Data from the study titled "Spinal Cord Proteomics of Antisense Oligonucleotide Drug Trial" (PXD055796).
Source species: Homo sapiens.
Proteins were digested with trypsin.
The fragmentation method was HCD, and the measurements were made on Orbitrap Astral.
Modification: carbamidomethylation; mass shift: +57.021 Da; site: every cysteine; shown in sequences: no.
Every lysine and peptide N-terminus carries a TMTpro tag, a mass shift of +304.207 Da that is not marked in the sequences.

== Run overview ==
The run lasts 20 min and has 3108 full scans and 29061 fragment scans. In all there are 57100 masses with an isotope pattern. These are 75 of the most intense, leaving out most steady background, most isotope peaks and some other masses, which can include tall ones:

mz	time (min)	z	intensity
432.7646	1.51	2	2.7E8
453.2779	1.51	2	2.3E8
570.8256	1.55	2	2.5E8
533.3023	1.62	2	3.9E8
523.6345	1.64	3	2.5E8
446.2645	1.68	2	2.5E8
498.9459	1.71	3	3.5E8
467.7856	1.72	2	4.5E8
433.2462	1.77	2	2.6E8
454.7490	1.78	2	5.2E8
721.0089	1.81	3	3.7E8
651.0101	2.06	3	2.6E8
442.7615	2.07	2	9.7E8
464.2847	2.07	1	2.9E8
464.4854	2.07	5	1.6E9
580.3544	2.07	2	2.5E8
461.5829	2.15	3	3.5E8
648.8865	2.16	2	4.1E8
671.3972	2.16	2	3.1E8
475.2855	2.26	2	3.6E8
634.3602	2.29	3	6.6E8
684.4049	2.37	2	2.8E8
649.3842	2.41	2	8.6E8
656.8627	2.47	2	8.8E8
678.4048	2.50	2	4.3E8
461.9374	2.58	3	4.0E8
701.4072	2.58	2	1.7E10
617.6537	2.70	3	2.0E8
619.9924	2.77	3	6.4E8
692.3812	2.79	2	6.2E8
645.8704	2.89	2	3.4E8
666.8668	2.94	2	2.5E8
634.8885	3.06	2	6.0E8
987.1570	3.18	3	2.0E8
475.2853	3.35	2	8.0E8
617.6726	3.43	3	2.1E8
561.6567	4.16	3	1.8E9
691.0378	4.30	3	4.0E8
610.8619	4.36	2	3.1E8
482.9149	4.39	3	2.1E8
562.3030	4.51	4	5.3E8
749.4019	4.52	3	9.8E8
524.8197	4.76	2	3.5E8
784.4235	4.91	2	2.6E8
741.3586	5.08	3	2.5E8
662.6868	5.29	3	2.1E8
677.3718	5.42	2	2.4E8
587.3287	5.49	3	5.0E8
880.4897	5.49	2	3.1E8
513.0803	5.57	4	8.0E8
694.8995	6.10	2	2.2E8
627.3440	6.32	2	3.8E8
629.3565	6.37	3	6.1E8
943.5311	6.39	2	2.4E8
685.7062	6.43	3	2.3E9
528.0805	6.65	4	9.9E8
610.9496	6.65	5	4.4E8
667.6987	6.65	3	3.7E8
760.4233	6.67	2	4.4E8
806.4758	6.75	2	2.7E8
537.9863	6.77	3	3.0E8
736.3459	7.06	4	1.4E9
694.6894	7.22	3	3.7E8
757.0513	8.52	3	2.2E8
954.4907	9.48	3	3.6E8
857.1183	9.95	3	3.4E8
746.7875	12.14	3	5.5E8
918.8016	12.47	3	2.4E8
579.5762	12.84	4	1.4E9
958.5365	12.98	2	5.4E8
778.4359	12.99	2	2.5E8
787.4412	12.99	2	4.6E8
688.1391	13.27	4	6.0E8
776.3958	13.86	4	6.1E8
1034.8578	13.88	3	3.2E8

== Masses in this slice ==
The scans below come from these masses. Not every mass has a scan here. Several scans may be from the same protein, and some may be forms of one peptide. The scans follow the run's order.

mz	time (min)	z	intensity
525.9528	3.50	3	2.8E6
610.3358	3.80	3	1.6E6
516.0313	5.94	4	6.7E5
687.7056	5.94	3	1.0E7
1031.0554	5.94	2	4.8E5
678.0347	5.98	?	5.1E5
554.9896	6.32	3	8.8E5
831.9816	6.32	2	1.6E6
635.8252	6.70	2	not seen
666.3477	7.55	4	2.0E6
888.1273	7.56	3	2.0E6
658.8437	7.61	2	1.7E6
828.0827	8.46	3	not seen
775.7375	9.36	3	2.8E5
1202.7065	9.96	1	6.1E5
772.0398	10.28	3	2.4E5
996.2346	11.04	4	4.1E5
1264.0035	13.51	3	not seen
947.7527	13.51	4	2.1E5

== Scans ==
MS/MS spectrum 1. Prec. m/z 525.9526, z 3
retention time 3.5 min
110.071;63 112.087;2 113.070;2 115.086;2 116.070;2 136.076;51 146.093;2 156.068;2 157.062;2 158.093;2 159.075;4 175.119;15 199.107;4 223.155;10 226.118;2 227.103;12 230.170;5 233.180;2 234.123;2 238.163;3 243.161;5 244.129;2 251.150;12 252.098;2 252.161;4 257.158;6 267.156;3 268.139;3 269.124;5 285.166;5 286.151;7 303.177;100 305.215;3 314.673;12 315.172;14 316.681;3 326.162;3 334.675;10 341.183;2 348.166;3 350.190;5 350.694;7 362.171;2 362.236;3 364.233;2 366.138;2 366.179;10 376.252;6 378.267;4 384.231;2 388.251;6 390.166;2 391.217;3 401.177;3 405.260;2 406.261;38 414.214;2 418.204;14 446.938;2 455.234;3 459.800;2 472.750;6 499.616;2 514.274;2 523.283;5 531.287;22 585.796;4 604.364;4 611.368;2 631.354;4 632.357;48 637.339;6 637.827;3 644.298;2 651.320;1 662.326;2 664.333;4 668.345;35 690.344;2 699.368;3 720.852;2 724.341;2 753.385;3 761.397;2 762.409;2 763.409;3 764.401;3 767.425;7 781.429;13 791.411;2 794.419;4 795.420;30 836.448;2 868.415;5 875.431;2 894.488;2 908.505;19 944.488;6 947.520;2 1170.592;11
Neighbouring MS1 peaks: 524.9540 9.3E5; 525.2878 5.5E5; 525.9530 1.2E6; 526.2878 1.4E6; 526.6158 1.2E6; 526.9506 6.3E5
Best candidate: TPEYLHIDQR
Est. probability: 0.99
From: GTP-binding protein 1 (GTPBP1, O00178)
Ions assigned: 175.12 [y1] | 303.18 [y2] | 418.20 [y3] | 531.29 [y4] | 668.35 [y5] | 334.68 [y5++] | 781.43 [y6] | 391.22 [y6++] | 944.49 [y7] | 472.75 [y7++] | 1170.59 [y9] | 585.80 [y9++] | 406.26 [b1] | 632.36 [b3] | 795.42 [b4] | 908.51 [b5] | 523.28 [b6++] | 637.34 [b8++] | 158.09 [y1-NH3] | 285.17 [y2-H2O] | 286.15 [y2-NH3] | 401.18 [y3-NH3] | 651.32 [y5-NH3] | 326.16 [y5-NH3++] | 764.40 [y6-NH3] | 514.27 [b6-H2O++] | 378.27 [a1] | 604.36 [a3] | 767.43 [a4] | 199.11 [internal PE-CO] | 223.16 [internal LH-CO] | 227.10 [internal PE] | 251.15 [internal LH] | 364.23 [internal LHI] | 366.18 [internal HID] | 390.17 [internal PEY] | 414.21 [internal YLH] | 110.07 [immonium H] | 112.09 [immonium R-NH3] | 136.08 [immonium Y] | 305.22 [intact tag]

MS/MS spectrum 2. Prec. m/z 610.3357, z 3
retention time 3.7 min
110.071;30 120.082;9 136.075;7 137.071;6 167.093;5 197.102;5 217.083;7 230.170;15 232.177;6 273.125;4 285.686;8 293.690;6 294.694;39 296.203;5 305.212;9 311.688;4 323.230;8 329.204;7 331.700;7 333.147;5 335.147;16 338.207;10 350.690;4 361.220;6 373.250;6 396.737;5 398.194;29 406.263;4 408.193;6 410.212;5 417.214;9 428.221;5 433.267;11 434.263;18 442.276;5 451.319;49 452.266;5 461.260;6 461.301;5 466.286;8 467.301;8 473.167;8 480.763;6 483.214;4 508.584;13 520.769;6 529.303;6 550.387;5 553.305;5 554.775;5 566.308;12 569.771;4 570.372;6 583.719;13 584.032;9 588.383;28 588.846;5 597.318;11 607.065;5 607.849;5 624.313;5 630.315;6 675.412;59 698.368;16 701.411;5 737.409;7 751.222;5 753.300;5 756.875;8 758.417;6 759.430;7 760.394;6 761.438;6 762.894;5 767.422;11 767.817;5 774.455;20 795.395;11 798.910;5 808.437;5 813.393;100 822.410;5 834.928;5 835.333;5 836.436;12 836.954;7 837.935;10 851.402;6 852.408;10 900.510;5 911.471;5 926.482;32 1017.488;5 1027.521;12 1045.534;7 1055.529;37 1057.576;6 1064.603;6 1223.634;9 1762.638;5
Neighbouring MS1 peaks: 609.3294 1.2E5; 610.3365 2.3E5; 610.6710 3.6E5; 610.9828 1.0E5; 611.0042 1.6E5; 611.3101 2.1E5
Best candidate: EYTDLEVSHK
Est. probability: 0.99
From: Reticulon-4 (RTN4, Q9NQC3)
Ions assigned: 451.32 [y1] | 588.38 [y2] | 294.69 [y2++] | 675.41 [y3] | 338.21 [y3++] | 452.27 [y5++] | 434.26 [b1] | 597.32 [b2] | 698.37 [b3] | 813.39 [b4] | 926.48 [b5] | 1055.53 [b6] | 570.37 [y2-H2O] | 329.20 [y3-H2O++] | 607.85 [y8-H2O++] | 795.40 [b4-H2O] | 1223.63 [b8-H2O] | 406.26 [a1] | 217.08 [internal TD] | 110.07 [immonium H] | 136.08 [immonium Y] | 305.21 [intact tag]

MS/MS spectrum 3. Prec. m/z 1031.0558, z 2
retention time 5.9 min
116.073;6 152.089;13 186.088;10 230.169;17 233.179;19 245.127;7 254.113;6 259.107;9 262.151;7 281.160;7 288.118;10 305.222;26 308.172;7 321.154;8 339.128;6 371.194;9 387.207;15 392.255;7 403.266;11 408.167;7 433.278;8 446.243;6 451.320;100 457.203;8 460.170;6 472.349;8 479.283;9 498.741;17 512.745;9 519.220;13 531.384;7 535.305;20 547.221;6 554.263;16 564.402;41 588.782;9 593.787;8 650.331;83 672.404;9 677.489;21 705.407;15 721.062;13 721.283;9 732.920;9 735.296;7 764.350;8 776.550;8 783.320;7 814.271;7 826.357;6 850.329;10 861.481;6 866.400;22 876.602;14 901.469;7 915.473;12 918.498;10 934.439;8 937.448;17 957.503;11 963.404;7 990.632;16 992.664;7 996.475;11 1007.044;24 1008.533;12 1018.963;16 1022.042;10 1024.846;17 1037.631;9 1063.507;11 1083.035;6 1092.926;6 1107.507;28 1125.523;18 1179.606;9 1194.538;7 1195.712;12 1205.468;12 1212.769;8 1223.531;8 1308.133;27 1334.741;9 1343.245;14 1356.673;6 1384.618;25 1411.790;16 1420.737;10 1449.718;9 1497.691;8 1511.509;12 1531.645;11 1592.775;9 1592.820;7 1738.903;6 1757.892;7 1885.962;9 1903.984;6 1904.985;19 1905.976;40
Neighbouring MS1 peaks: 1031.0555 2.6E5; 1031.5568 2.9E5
Best candidate: TEDSEASTCVIIK
Est. probability: 0.99
From: Prolyl endopeptidase-like (PREPL, Q4J6C6)
Ions assigned: 451.32 [y1] | 564.40 [y2] | 677.49 [y3] | 776.55 [y4] | 1037.63 [y6] | 1195.71 [y8] | 1411.79 [y10] | 535.31 [b2] | 650.33 [b3] | 866.40 [b5] | 937.45 [b6] | 1125.52 [b8] | 1384.62 [b10] | 1497.69 [b11] | 1107.51 [b8-H2O] | 1592.78 [b12-H2O] | 1022.04 [precursor-H2O++] | 288.12 [internal SEA]

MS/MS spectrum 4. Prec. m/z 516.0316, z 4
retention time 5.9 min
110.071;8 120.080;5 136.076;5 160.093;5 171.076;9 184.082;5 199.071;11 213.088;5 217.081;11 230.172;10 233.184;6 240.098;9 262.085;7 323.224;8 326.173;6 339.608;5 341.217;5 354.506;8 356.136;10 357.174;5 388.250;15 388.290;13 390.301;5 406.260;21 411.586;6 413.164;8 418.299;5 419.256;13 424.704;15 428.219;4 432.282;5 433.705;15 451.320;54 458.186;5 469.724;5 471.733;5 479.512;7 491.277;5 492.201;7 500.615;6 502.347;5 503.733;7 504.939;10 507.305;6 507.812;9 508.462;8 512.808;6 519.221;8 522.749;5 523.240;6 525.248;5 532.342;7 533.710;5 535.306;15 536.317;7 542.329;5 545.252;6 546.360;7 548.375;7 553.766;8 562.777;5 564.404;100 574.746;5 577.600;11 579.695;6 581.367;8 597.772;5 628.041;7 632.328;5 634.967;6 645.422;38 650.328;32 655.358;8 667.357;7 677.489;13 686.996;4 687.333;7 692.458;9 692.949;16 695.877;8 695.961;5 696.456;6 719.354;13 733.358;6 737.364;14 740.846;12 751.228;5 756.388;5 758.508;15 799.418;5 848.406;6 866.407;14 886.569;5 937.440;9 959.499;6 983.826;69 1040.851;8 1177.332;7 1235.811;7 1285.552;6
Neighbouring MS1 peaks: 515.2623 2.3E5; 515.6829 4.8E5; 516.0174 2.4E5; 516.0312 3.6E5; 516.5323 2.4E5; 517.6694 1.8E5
Same neutral mass as scan 3, at another charge and at about the same time. Recurring here: that scan's b2, b3, b5, b6, y1, y2 and y3.
Best candidate: TEDSEASTCVIIK
Est. probability: 0.99
From: Prolyl endopeptidase-like (PREPL, Q4J6C6)
Ions assigned: 451.32 [y1] | 564.40 [y2] | 677.49 [y3] | 406.26 [b1] | 535.31 [b2] | 650.33 [b3] | 737.36 [b4] | 866.41 [b5] | 937.44 [b6] | 1285.55 [b9] | 719.35 [b4-H2O] | 507.31 [a2]

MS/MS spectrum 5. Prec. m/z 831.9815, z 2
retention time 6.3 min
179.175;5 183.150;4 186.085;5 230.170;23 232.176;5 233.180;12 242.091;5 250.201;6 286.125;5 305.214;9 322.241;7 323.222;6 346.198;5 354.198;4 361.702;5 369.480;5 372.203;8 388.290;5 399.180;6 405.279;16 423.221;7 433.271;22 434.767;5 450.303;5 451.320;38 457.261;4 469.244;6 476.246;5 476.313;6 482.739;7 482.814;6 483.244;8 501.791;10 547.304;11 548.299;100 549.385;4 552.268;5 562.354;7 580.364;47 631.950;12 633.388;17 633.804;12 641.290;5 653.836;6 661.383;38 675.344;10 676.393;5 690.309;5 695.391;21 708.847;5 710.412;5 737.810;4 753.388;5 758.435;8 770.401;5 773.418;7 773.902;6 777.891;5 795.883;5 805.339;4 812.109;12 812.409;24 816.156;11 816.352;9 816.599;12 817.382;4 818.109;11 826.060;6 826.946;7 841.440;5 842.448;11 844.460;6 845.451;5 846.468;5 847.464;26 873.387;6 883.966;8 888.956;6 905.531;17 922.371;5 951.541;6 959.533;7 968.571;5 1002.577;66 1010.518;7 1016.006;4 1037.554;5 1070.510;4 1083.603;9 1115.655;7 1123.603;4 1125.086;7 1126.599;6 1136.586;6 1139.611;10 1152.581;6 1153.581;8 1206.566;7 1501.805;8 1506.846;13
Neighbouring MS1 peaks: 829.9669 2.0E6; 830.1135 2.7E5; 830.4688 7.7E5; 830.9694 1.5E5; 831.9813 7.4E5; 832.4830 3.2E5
Best candidate: QDLPPLDEK
Est. probability: 0.99
From: Heat shock 70 kDa protein 4L (HSPA4L, O95757)
Ions assigned: 451.32 [y1] | 580.36 [y2] | 695.39 [y3] | 905.53 [y5] | 1002.58 [y6] | 501.79 [y6++] | 1115.66 [y7] | 433.27 [b1] | 548.30 [b2] | 661.38 [b3] | 758.44 [b4] | 968.57 [b6] | 1083.60 [b7] | 562.35 [y2-H2O] | 951.54 [b6-NH3] | 405.28 [a1] | 633.39 [a3] | 423.22 [internal DLPP] | 552.27 [internal PPLDE] | 305.21 [intact tag]

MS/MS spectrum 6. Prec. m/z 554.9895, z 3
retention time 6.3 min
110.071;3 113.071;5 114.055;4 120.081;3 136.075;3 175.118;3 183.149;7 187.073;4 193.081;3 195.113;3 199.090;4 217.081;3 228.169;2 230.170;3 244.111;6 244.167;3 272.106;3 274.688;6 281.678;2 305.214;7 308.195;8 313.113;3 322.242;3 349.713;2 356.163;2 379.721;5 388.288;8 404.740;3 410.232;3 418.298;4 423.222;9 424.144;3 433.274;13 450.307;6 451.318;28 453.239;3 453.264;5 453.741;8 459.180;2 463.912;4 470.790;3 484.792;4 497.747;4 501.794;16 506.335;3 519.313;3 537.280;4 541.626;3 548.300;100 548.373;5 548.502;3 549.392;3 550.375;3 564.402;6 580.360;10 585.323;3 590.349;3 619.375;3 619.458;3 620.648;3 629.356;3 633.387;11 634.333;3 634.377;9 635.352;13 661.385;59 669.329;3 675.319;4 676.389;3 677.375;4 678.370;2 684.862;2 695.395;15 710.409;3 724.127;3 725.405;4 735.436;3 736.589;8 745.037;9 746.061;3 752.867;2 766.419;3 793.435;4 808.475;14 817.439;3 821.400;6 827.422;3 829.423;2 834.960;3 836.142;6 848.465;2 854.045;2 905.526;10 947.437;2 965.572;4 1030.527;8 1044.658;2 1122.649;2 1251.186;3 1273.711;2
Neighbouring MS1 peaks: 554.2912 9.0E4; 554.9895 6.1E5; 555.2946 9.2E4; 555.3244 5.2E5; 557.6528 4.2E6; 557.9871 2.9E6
Same neutral mass as scan 5, at another charge and at about the same time. The peaks in common include that scan's b1, b2, b3, y1, y2, y3, y5 and y6++.
Best candidate: QDLPPLDEK
Est. probability: 0.99
From: Heat shock 70 kDa protein 4L (HSPA4L, O95757)
Ions assigned: 451.32 [y1] | 580.36 [y2] | 695.40 [y3] | 808.48 [y4] | 404.74 [y4++] | 905.53 [y5] | 453.26 [y5++] | 501.79 [y6++] | 433.27 [b1] | 548.30 [b2] | 661.39 [b3] | 281.68 [y2-H2O++] | 677.38 [y3-H2O] | 678.37 [y3-NH3] | 633.39 [a3] | 195.11 [internal PP] | 308.20 [internal LPP] | 423.22 [internal DLPP] | 305.21 [intact tag]

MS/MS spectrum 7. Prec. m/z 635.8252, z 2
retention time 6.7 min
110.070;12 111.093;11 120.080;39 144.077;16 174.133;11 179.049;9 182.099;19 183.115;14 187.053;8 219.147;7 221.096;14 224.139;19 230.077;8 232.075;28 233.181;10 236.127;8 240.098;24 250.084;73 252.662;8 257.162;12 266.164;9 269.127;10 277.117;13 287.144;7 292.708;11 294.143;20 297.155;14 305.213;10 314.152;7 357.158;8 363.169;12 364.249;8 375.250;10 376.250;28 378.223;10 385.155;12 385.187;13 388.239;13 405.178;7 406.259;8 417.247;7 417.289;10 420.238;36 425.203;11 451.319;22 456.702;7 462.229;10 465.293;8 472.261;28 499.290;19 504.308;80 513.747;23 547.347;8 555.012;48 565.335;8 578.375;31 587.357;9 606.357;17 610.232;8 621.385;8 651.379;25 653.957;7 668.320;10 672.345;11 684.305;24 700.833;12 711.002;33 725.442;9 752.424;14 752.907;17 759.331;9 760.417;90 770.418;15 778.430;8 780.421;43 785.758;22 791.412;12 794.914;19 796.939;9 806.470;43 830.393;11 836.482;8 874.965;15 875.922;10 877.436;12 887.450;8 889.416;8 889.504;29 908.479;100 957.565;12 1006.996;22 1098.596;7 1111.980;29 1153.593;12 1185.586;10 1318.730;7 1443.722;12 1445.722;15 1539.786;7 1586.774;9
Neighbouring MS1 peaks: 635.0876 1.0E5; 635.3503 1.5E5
Best candidate: AQFEQLCA
Est. probability: 0.99
From: Heat shock 70 kDa protein 4L (HSPA4L, O95757)
Ions assigned: 250.08 [y2] | 363.17 [y3] | 376.25 [b1] | 504.31 [b2] | 651.38 [b3] | 780.42 [b4] | 908.48 [b5] | 232.08 [y2-H2O] | 752.42 [a4] | 405.18 [internal QFE] | 120.08 [immonium F] | 305.21 [intact tag]

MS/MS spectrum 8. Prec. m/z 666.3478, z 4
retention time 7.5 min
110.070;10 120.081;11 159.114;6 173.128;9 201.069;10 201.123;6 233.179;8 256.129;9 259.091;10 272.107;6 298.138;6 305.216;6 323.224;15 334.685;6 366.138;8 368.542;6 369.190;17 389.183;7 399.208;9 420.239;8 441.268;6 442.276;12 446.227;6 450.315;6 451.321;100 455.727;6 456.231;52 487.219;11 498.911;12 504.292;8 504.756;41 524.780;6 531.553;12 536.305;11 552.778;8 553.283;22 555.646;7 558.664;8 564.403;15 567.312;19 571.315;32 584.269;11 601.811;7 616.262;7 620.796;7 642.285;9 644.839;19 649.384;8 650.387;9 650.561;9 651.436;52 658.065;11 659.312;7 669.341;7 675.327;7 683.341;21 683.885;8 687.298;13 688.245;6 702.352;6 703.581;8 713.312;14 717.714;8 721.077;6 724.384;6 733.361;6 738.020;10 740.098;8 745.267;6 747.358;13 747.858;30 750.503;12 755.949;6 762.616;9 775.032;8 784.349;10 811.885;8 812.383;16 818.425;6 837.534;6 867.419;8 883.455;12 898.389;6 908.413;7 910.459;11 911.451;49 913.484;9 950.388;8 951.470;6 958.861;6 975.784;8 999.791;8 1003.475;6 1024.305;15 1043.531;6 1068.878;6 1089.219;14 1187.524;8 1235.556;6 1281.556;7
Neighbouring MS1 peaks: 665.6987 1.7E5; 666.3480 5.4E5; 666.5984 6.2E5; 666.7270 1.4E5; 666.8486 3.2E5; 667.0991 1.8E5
Best candidate: HEPENPPPYEEAMSVSLK
Est. probability: 0.99
From: Reticulon-4 (RTN4, Q9NQC3)
Ions assigned: 451.32 [y1] | 564.40 [y2] | 651.44 [y3] | 750.50 [y4] | 837.53 [y5] | 442.28 [b1] | 571.32 [b2] | 334.69 [b3++] | 399.21 [b4++] | 911.45 [b5] | 456.23 [b5++] | 504.76 [b6++] | 553.28 [b7++] | 601.81 [b8++] | 683.34 [b9++] | 747.86 [b10++] | 812.38 [b11++] | 883.46 [a5] | 173.13 [internal SL-CO] | 201.12 [internal SL] | 259.09 [internal EE] | 389.18 [internal AMSV] | 487.22 [internal PPYE] | 584.27 [internal PPPYE] | 616.26 [internal PPYEE] | 687.30 [internal PPYEEA] | 713.31 [internal PPPYEE] | 110.07 [immonium H] | 305.22 [intact tag]

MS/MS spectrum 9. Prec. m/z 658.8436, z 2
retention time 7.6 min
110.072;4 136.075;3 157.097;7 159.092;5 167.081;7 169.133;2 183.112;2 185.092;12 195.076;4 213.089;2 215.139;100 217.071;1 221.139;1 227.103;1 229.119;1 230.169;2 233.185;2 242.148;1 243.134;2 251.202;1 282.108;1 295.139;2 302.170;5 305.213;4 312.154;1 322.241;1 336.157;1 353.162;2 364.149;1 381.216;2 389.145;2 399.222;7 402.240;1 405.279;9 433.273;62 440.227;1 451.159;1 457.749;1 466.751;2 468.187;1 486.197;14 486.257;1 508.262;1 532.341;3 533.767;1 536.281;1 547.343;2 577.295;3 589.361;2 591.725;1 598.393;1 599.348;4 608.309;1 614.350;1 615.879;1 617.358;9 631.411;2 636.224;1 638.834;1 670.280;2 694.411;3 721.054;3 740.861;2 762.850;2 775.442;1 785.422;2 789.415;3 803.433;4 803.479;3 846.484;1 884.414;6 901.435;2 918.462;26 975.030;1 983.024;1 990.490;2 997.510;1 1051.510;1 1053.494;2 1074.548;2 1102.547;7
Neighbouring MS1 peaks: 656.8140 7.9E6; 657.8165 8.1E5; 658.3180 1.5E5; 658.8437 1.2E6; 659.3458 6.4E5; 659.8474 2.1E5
Best candidate: QPSWDPSPV
Est. probability: 0.99
From: Reticulon-4 (RTN4, Q9NQC3)
Ions assigned: 215.14 [y2] | 302.17 [y3] | 399.22 [y4] | 884.41 [y8] | 433.27 [b1] | 617.36 [b3] | 803.43 [b4] | 918.46 [b5] | 1102.55 [b7] | 381.22 [y4-H2O] | 599.35 [b3-H2O] | 785.42 [b4-H2O] | 901.44 [b5-NH3] | 997.51 [b6-H2O] | 405.28 [a1] | 589.36 [a3] | 775.44 [a4] | 1074.55 [a7] | 157.10 [internal PS-CO] | 167.08 [internal PS-H2O] | 185.09 [internal PS] | 389.15 [internal SWD] | 486.20 [internal PSWD] | 670.28 [internal PSWDPS] | 159.09 [immonium W] | 305.21 [intact tag]

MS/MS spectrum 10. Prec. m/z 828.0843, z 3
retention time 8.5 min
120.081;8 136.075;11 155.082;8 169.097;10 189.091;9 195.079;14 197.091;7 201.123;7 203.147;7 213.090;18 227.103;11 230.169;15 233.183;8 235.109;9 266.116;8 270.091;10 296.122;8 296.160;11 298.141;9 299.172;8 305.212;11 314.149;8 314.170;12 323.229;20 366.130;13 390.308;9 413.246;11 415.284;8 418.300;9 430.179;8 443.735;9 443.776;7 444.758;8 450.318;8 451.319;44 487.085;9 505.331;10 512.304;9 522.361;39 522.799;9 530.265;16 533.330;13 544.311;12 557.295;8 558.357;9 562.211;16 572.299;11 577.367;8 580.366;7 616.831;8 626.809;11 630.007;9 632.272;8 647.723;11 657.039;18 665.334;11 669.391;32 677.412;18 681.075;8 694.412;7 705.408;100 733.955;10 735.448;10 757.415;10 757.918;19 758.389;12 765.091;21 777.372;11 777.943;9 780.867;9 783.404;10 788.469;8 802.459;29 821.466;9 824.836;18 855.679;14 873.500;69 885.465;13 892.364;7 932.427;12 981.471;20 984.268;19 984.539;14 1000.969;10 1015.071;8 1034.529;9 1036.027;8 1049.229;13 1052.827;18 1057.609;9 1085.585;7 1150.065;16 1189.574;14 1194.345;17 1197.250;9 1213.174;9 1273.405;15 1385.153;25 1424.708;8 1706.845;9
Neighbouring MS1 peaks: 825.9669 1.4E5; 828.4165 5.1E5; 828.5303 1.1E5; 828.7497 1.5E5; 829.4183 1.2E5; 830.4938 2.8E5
Best candidate: LSAEPAPDFSDYSEM(ox)AK
Est. probability: 0.99
From: Reticulon-4 (RTN4, Q9NQC3)
Ions assigned: 451.32 [y1] | 522.36 [y2] | 669.39 [y3] | 885.47 [y5] | 418.30 [b1] | 505.33 [b2] | 705.41 [b4] | 802.46 [b5] | 873.50 [b6] | 1085.59 [b8] | 821.47 [y5-CH4SO] | 558.36 [b3-H2O] | 390.31 [a1] | 677.41 [a4] | 298.14 [internal AEP] | 366.13 [internal SDY] | 562.21 [internal PDFSD] | 120.08 [immonium F] | 136.08 [immonium Y] | 305.21 [intact tag]

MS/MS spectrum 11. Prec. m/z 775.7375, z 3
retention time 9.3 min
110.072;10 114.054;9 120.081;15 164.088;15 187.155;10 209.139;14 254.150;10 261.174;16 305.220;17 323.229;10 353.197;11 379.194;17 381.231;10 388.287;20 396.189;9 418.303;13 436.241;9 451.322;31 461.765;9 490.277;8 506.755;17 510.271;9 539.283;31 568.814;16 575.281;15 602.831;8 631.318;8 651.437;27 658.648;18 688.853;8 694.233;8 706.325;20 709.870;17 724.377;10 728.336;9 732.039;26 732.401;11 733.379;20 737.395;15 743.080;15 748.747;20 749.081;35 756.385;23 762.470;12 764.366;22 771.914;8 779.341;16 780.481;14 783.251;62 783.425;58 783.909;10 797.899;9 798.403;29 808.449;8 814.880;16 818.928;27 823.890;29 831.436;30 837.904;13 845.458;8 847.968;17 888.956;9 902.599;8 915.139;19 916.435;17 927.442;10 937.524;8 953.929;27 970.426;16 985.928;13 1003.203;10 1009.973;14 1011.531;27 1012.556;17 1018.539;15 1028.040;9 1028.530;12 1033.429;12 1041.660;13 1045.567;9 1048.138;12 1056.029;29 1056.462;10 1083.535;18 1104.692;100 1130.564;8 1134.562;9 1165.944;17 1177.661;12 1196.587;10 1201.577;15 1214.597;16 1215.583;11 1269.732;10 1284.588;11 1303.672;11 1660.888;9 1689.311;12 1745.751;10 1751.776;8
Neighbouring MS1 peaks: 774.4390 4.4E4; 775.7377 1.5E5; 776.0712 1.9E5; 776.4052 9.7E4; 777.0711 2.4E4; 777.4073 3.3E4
Best candidate: EDRS(ph)PSAIFSAELSK
Est. probability: 0.80
Alternative assignments: EDRSPS(ph)AIFSAELSK 0.10
The fragments leave the site open.
From: Reticulon-4 (RTN4, Q9NQC3)
Ions assigned under the best match: 451.32 [y1] | 651.44 [y3] | 780.48 [y4] | 1269.73 [y9] | 888.96 [y13++] | 631.32 [y14+++] | 353.20 [b3++] | 1056.46 [b6] | 837.90 [b12++] | 762.47 [y4-H2O] | 436.24 [b5-H3PO4++] | 688.85 [b10-H3PO4++] | 724.38 [b11-H3PO4++] | 764.37 [b11-H2O++] | 845.46 [b13-H3PO4++] | 743.08 [precursor-H3PO4+++] | 120.08 [immonium F]

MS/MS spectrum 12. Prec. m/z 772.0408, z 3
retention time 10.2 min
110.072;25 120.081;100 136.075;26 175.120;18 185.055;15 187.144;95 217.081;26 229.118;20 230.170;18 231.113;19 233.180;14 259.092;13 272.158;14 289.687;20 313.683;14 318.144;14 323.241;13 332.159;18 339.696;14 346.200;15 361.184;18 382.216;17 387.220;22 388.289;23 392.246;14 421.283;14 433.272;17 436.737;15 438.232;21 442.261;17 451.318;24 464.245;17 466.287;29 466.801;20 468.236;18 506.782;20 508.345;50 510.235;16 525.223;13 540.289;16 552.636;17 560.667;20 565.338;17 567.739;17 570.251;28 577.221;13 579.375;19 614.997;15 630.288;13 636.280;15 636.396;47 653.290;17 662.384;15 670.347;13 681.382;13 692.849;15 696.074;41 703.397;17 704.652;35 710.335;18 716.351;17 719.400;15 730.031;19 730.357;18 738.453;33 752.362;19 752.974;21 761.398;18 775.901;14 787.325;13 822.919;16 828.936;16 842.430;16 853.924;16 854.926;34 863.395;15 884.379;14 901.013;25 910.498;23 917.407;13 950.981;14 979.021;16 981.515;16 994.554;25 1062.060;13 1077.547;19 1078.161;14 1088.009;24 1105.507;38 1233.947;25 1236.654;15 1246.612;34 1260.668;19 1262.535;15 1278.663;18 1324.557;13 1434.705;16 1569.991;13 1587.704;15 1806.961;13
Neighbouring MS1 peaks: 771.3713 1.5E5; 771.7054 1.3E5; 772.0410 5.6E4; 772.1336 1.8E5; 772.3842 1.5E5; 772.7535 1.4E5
Best candidate: no reliable match

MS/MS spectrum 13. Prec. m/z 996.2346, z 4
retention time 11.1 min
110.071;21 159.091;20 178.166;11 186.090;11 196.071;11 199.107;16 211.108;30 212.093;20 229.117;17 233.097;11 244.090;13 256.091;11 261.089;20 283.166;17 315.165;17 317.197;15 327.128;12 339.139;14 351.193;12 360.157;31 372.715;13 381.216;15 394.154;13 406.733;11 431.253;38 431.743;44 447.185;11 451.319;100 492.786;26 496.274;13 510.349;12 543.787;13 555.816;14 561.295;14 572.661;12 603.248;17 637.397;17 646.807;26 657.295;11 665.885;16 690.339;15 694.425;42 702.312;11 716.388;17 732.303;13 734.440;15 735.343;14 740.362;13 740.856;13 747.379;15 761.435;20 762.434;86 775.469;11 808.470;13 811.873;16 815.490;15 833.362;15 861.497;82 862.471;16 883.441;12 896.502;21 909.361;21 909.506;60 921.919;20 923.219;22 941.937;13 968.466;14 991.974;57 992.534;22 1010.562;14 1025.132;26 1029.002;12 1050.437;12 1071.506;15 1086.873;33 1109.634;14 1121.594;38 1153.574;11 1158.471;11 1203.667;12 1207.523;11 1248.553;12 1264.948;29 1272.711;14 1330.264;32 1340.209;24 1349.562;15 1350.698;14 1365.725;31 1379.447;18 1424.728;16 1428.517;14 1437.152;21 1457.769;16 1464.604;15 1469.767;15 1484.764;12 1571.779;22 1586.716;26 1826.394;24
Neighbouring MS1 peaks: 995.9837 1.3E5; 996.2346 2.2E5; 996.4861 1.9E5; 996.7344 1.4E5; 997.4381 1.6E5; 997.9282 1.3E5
Best candidate: INTEVMEVENVEDGTADYHSNGYTVTNGWK as its M+1 isotope
Est. probability: 0.85
From: Phosphatidylinositol 3,4,5-trisphosphate-dependent Rac exchanger 1 protein (PREX1, Q8TCU6)
Ions assigned: 451.32 [y1] | 637.40 [y2] | 694.43 [y3] | 808.47 [y4] | 909.51 [y5] | 1109.63 [y7] | 1272.71 [y8] | 762.43 [b4] | 861.50 [b5] | 992.53 [b6] | 1121.59 [b7] | 496.27 [y6-NH3++] | 734.44 [a4] | 315.17 [internal VTN] | 360.16 [internal EVM] | 110.07 [immonium H] | 159.09 [immonium W]

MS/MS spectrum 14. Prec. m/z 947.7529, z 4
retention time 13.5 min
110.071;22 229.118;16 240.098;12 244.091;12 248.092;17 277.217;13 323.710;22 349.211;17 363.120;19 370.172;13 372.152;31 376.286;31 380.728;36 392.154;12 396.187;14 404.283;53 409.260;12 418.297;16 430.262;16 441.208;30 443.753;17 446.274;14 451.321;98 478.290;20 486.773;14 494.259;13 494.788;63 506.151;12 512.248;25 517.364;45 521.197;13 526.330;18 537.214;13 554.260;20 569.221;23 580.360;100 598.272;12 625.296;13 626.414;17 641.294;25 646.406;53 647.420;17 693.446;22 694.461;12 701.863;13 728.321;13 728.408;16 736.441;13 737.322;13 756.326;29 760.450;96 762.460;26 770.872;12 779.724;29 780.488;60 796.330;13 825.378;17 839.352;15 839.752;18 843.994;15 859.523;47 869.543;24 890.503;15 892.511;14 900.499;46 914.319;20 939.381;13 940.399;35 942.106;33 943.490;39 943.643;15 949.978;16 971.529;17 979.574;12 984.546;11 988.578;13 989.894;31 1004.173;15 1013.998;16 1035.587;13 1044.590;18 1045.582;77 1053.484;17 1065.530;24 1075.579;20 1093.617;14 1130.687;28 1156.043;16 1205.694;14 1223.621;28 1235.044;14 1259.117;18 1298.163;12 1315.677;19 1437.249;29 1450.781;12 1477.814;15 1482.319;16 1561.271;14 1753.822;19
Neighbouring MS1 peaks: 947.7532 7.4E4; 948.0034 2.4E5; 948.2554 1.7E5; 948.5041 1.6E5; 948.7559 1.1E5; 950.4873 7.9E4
Best candidate: VLENVEGLPSPGSQAAEDLQQDINAQSLEK
Est. probability: 0.99
From: Phosphatidylinositol 3,4,5-trisphosphate-dependent Rac exchanger 1 protein (PREX1, Q8TCU6)
Ions assigned: 451.32 [y1] | 580.36 [y2] | 693.45 [y3] | 780.49 [y4] | 979.57 [y6] | 1093.62 [y7] | 1223.62 [y20++] | 1315.68 [y22++] | 404.28 [b1] | 517.36 [b2] | 646.41 [b3] | 760.45 [b4] | 859.52 [b5] | 988.58 [b6] | 1045.58 [b7] | 762.46 [y4-H2O] | 971.53 [b6-NH3] | 376.29 [a1] | 943.49 [precursor-NH3++++] | 370.17 [internal PGSQ] | 372.15 [internal QQD] | 441.21 [internal PGSQA] | 512.25 [internal PGSQAA] | 554.26 [internal PSPGSQ]

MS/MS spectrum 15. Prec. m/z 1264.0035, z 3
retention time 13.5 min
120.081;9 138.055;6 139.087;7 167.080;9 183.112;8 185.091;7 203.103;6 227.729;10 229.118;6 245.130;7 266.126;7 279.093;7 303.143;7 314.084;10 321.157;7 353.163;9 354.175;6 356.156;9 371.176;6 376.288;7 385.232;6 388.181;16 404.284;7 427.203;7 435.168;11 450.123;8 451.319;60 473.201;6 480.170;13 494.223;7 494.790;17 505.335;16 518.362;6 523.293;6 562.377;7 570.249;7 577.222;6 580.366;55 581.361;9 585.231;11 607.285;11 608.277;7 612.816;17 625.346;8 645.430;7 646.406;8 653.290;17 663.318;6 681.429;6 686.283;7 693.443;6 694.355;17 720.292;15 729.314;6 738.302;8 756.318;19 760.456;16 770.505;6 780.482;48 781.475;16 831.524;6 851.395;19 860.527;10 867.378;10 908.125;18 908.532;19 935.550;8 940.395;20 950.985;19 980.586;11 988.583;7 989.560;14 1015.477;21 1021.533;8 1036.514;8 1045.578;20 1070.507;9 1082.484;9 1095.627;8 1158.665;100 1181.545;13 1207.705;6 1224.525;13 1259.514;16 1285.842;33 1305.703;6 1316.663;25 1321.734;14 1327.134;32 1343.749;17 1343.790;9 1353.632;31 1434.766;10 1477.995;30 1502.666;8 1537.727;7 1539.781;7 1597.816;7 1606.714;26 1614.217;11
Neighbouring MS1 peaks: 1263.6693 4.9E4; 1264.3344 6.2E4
Best candidate: VLENVEGLPSPGSQAAEDLQQDINAQSLEK as its M+2 isotope
Est. probability: 0.90
From: Phosphatidylinositol 3,4,5-trisphosphate-dependent Rac exchanger 1 protein (PREX1, Q8TCU6)
Ions assigned: 451.32 [y1] | 580.37 [y2] | 693.44 [y3] | 780.48 [y4] | 908.53 [y5] | 1321.73 [y9] | 404.28 [b1] | 646.41 [b3] | 760.46 [b4] | 988.58 [b6] | 1045.58 [b7] | 1158.67 [b8] | 376.29 [a1]

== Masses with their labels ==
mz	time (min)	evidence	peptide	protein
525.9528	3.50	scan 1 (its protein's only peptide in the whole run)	TPEYLHIDQR	GTPBP1 (rests on one peptide)
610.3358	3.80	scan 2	EYTDLEVSHK	RTN4
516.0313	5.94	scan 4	TEDSEASTCVIIK	PREPL
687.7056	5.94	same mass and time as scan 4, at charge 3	TEDSEASTCVIIK	PREPL
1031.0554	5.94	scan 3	TEDSEASTCVIIK	PREPL
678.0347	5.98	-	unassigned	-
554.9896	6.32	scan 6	QDLPPLDEK	HSPA4L
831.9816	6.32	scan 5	QDLPPLDEK	HSPA4L
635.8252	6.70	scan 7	AQFEQLCA	HSPA4L
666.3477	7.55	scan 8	HEPENPPPYEEAMSVSLK	RTN4
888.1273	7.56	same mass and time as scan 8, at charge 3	HEPENPPPYEEAMSVSLK	RTN4
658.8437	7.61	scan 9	QPSWDPSPV	RTN4
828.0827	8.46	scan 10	LSAEPAPDFSDYSEM(ox)AK	RTN4
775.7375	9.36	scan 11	EDRS(ph)PSAIFSAELSK (site uncertain)	RTN4
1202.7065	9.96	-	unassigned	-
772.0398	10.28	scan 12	unassigned	-
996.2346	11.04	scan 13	INTEVMEVENVEDGTADYHSNGYTVTNGWK as its M+1 isotope	PREX1
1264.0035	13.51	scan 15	VLENVEGLPSPGSQAAEDLQQDINAQSLEK as its M+2 isotope	PREX1
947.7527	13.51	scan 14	VLENVEGLPSPGSQAAEDLQQDINAQSLEK	PREX1

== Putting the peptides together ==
- Scans 2, 8, 9, 10 and 11: 5 peptides of Reticulon-4 (RTN4, Q9NQC3). These scans cover residues 105-113, 651-668, 707-723, 888-897 and 988-1002 of its 1192 residues.
- Scans 5, 6 and 7: 2 peptides of Heat shock 70 kDa protein 4L (HSPA4L, O95757). These scans cover residues 186-194 and 304-311 of its 839 residues.
- Scans 13, 14 and 15: 2 peptides of Phosphatidylinositol 3,4,5-trisphosphate-dependent Rac exchanger 1 protein (PREX1, Q8TCU6). These scans cover residues 331-360 and 1471-1500 of its 1659 residues.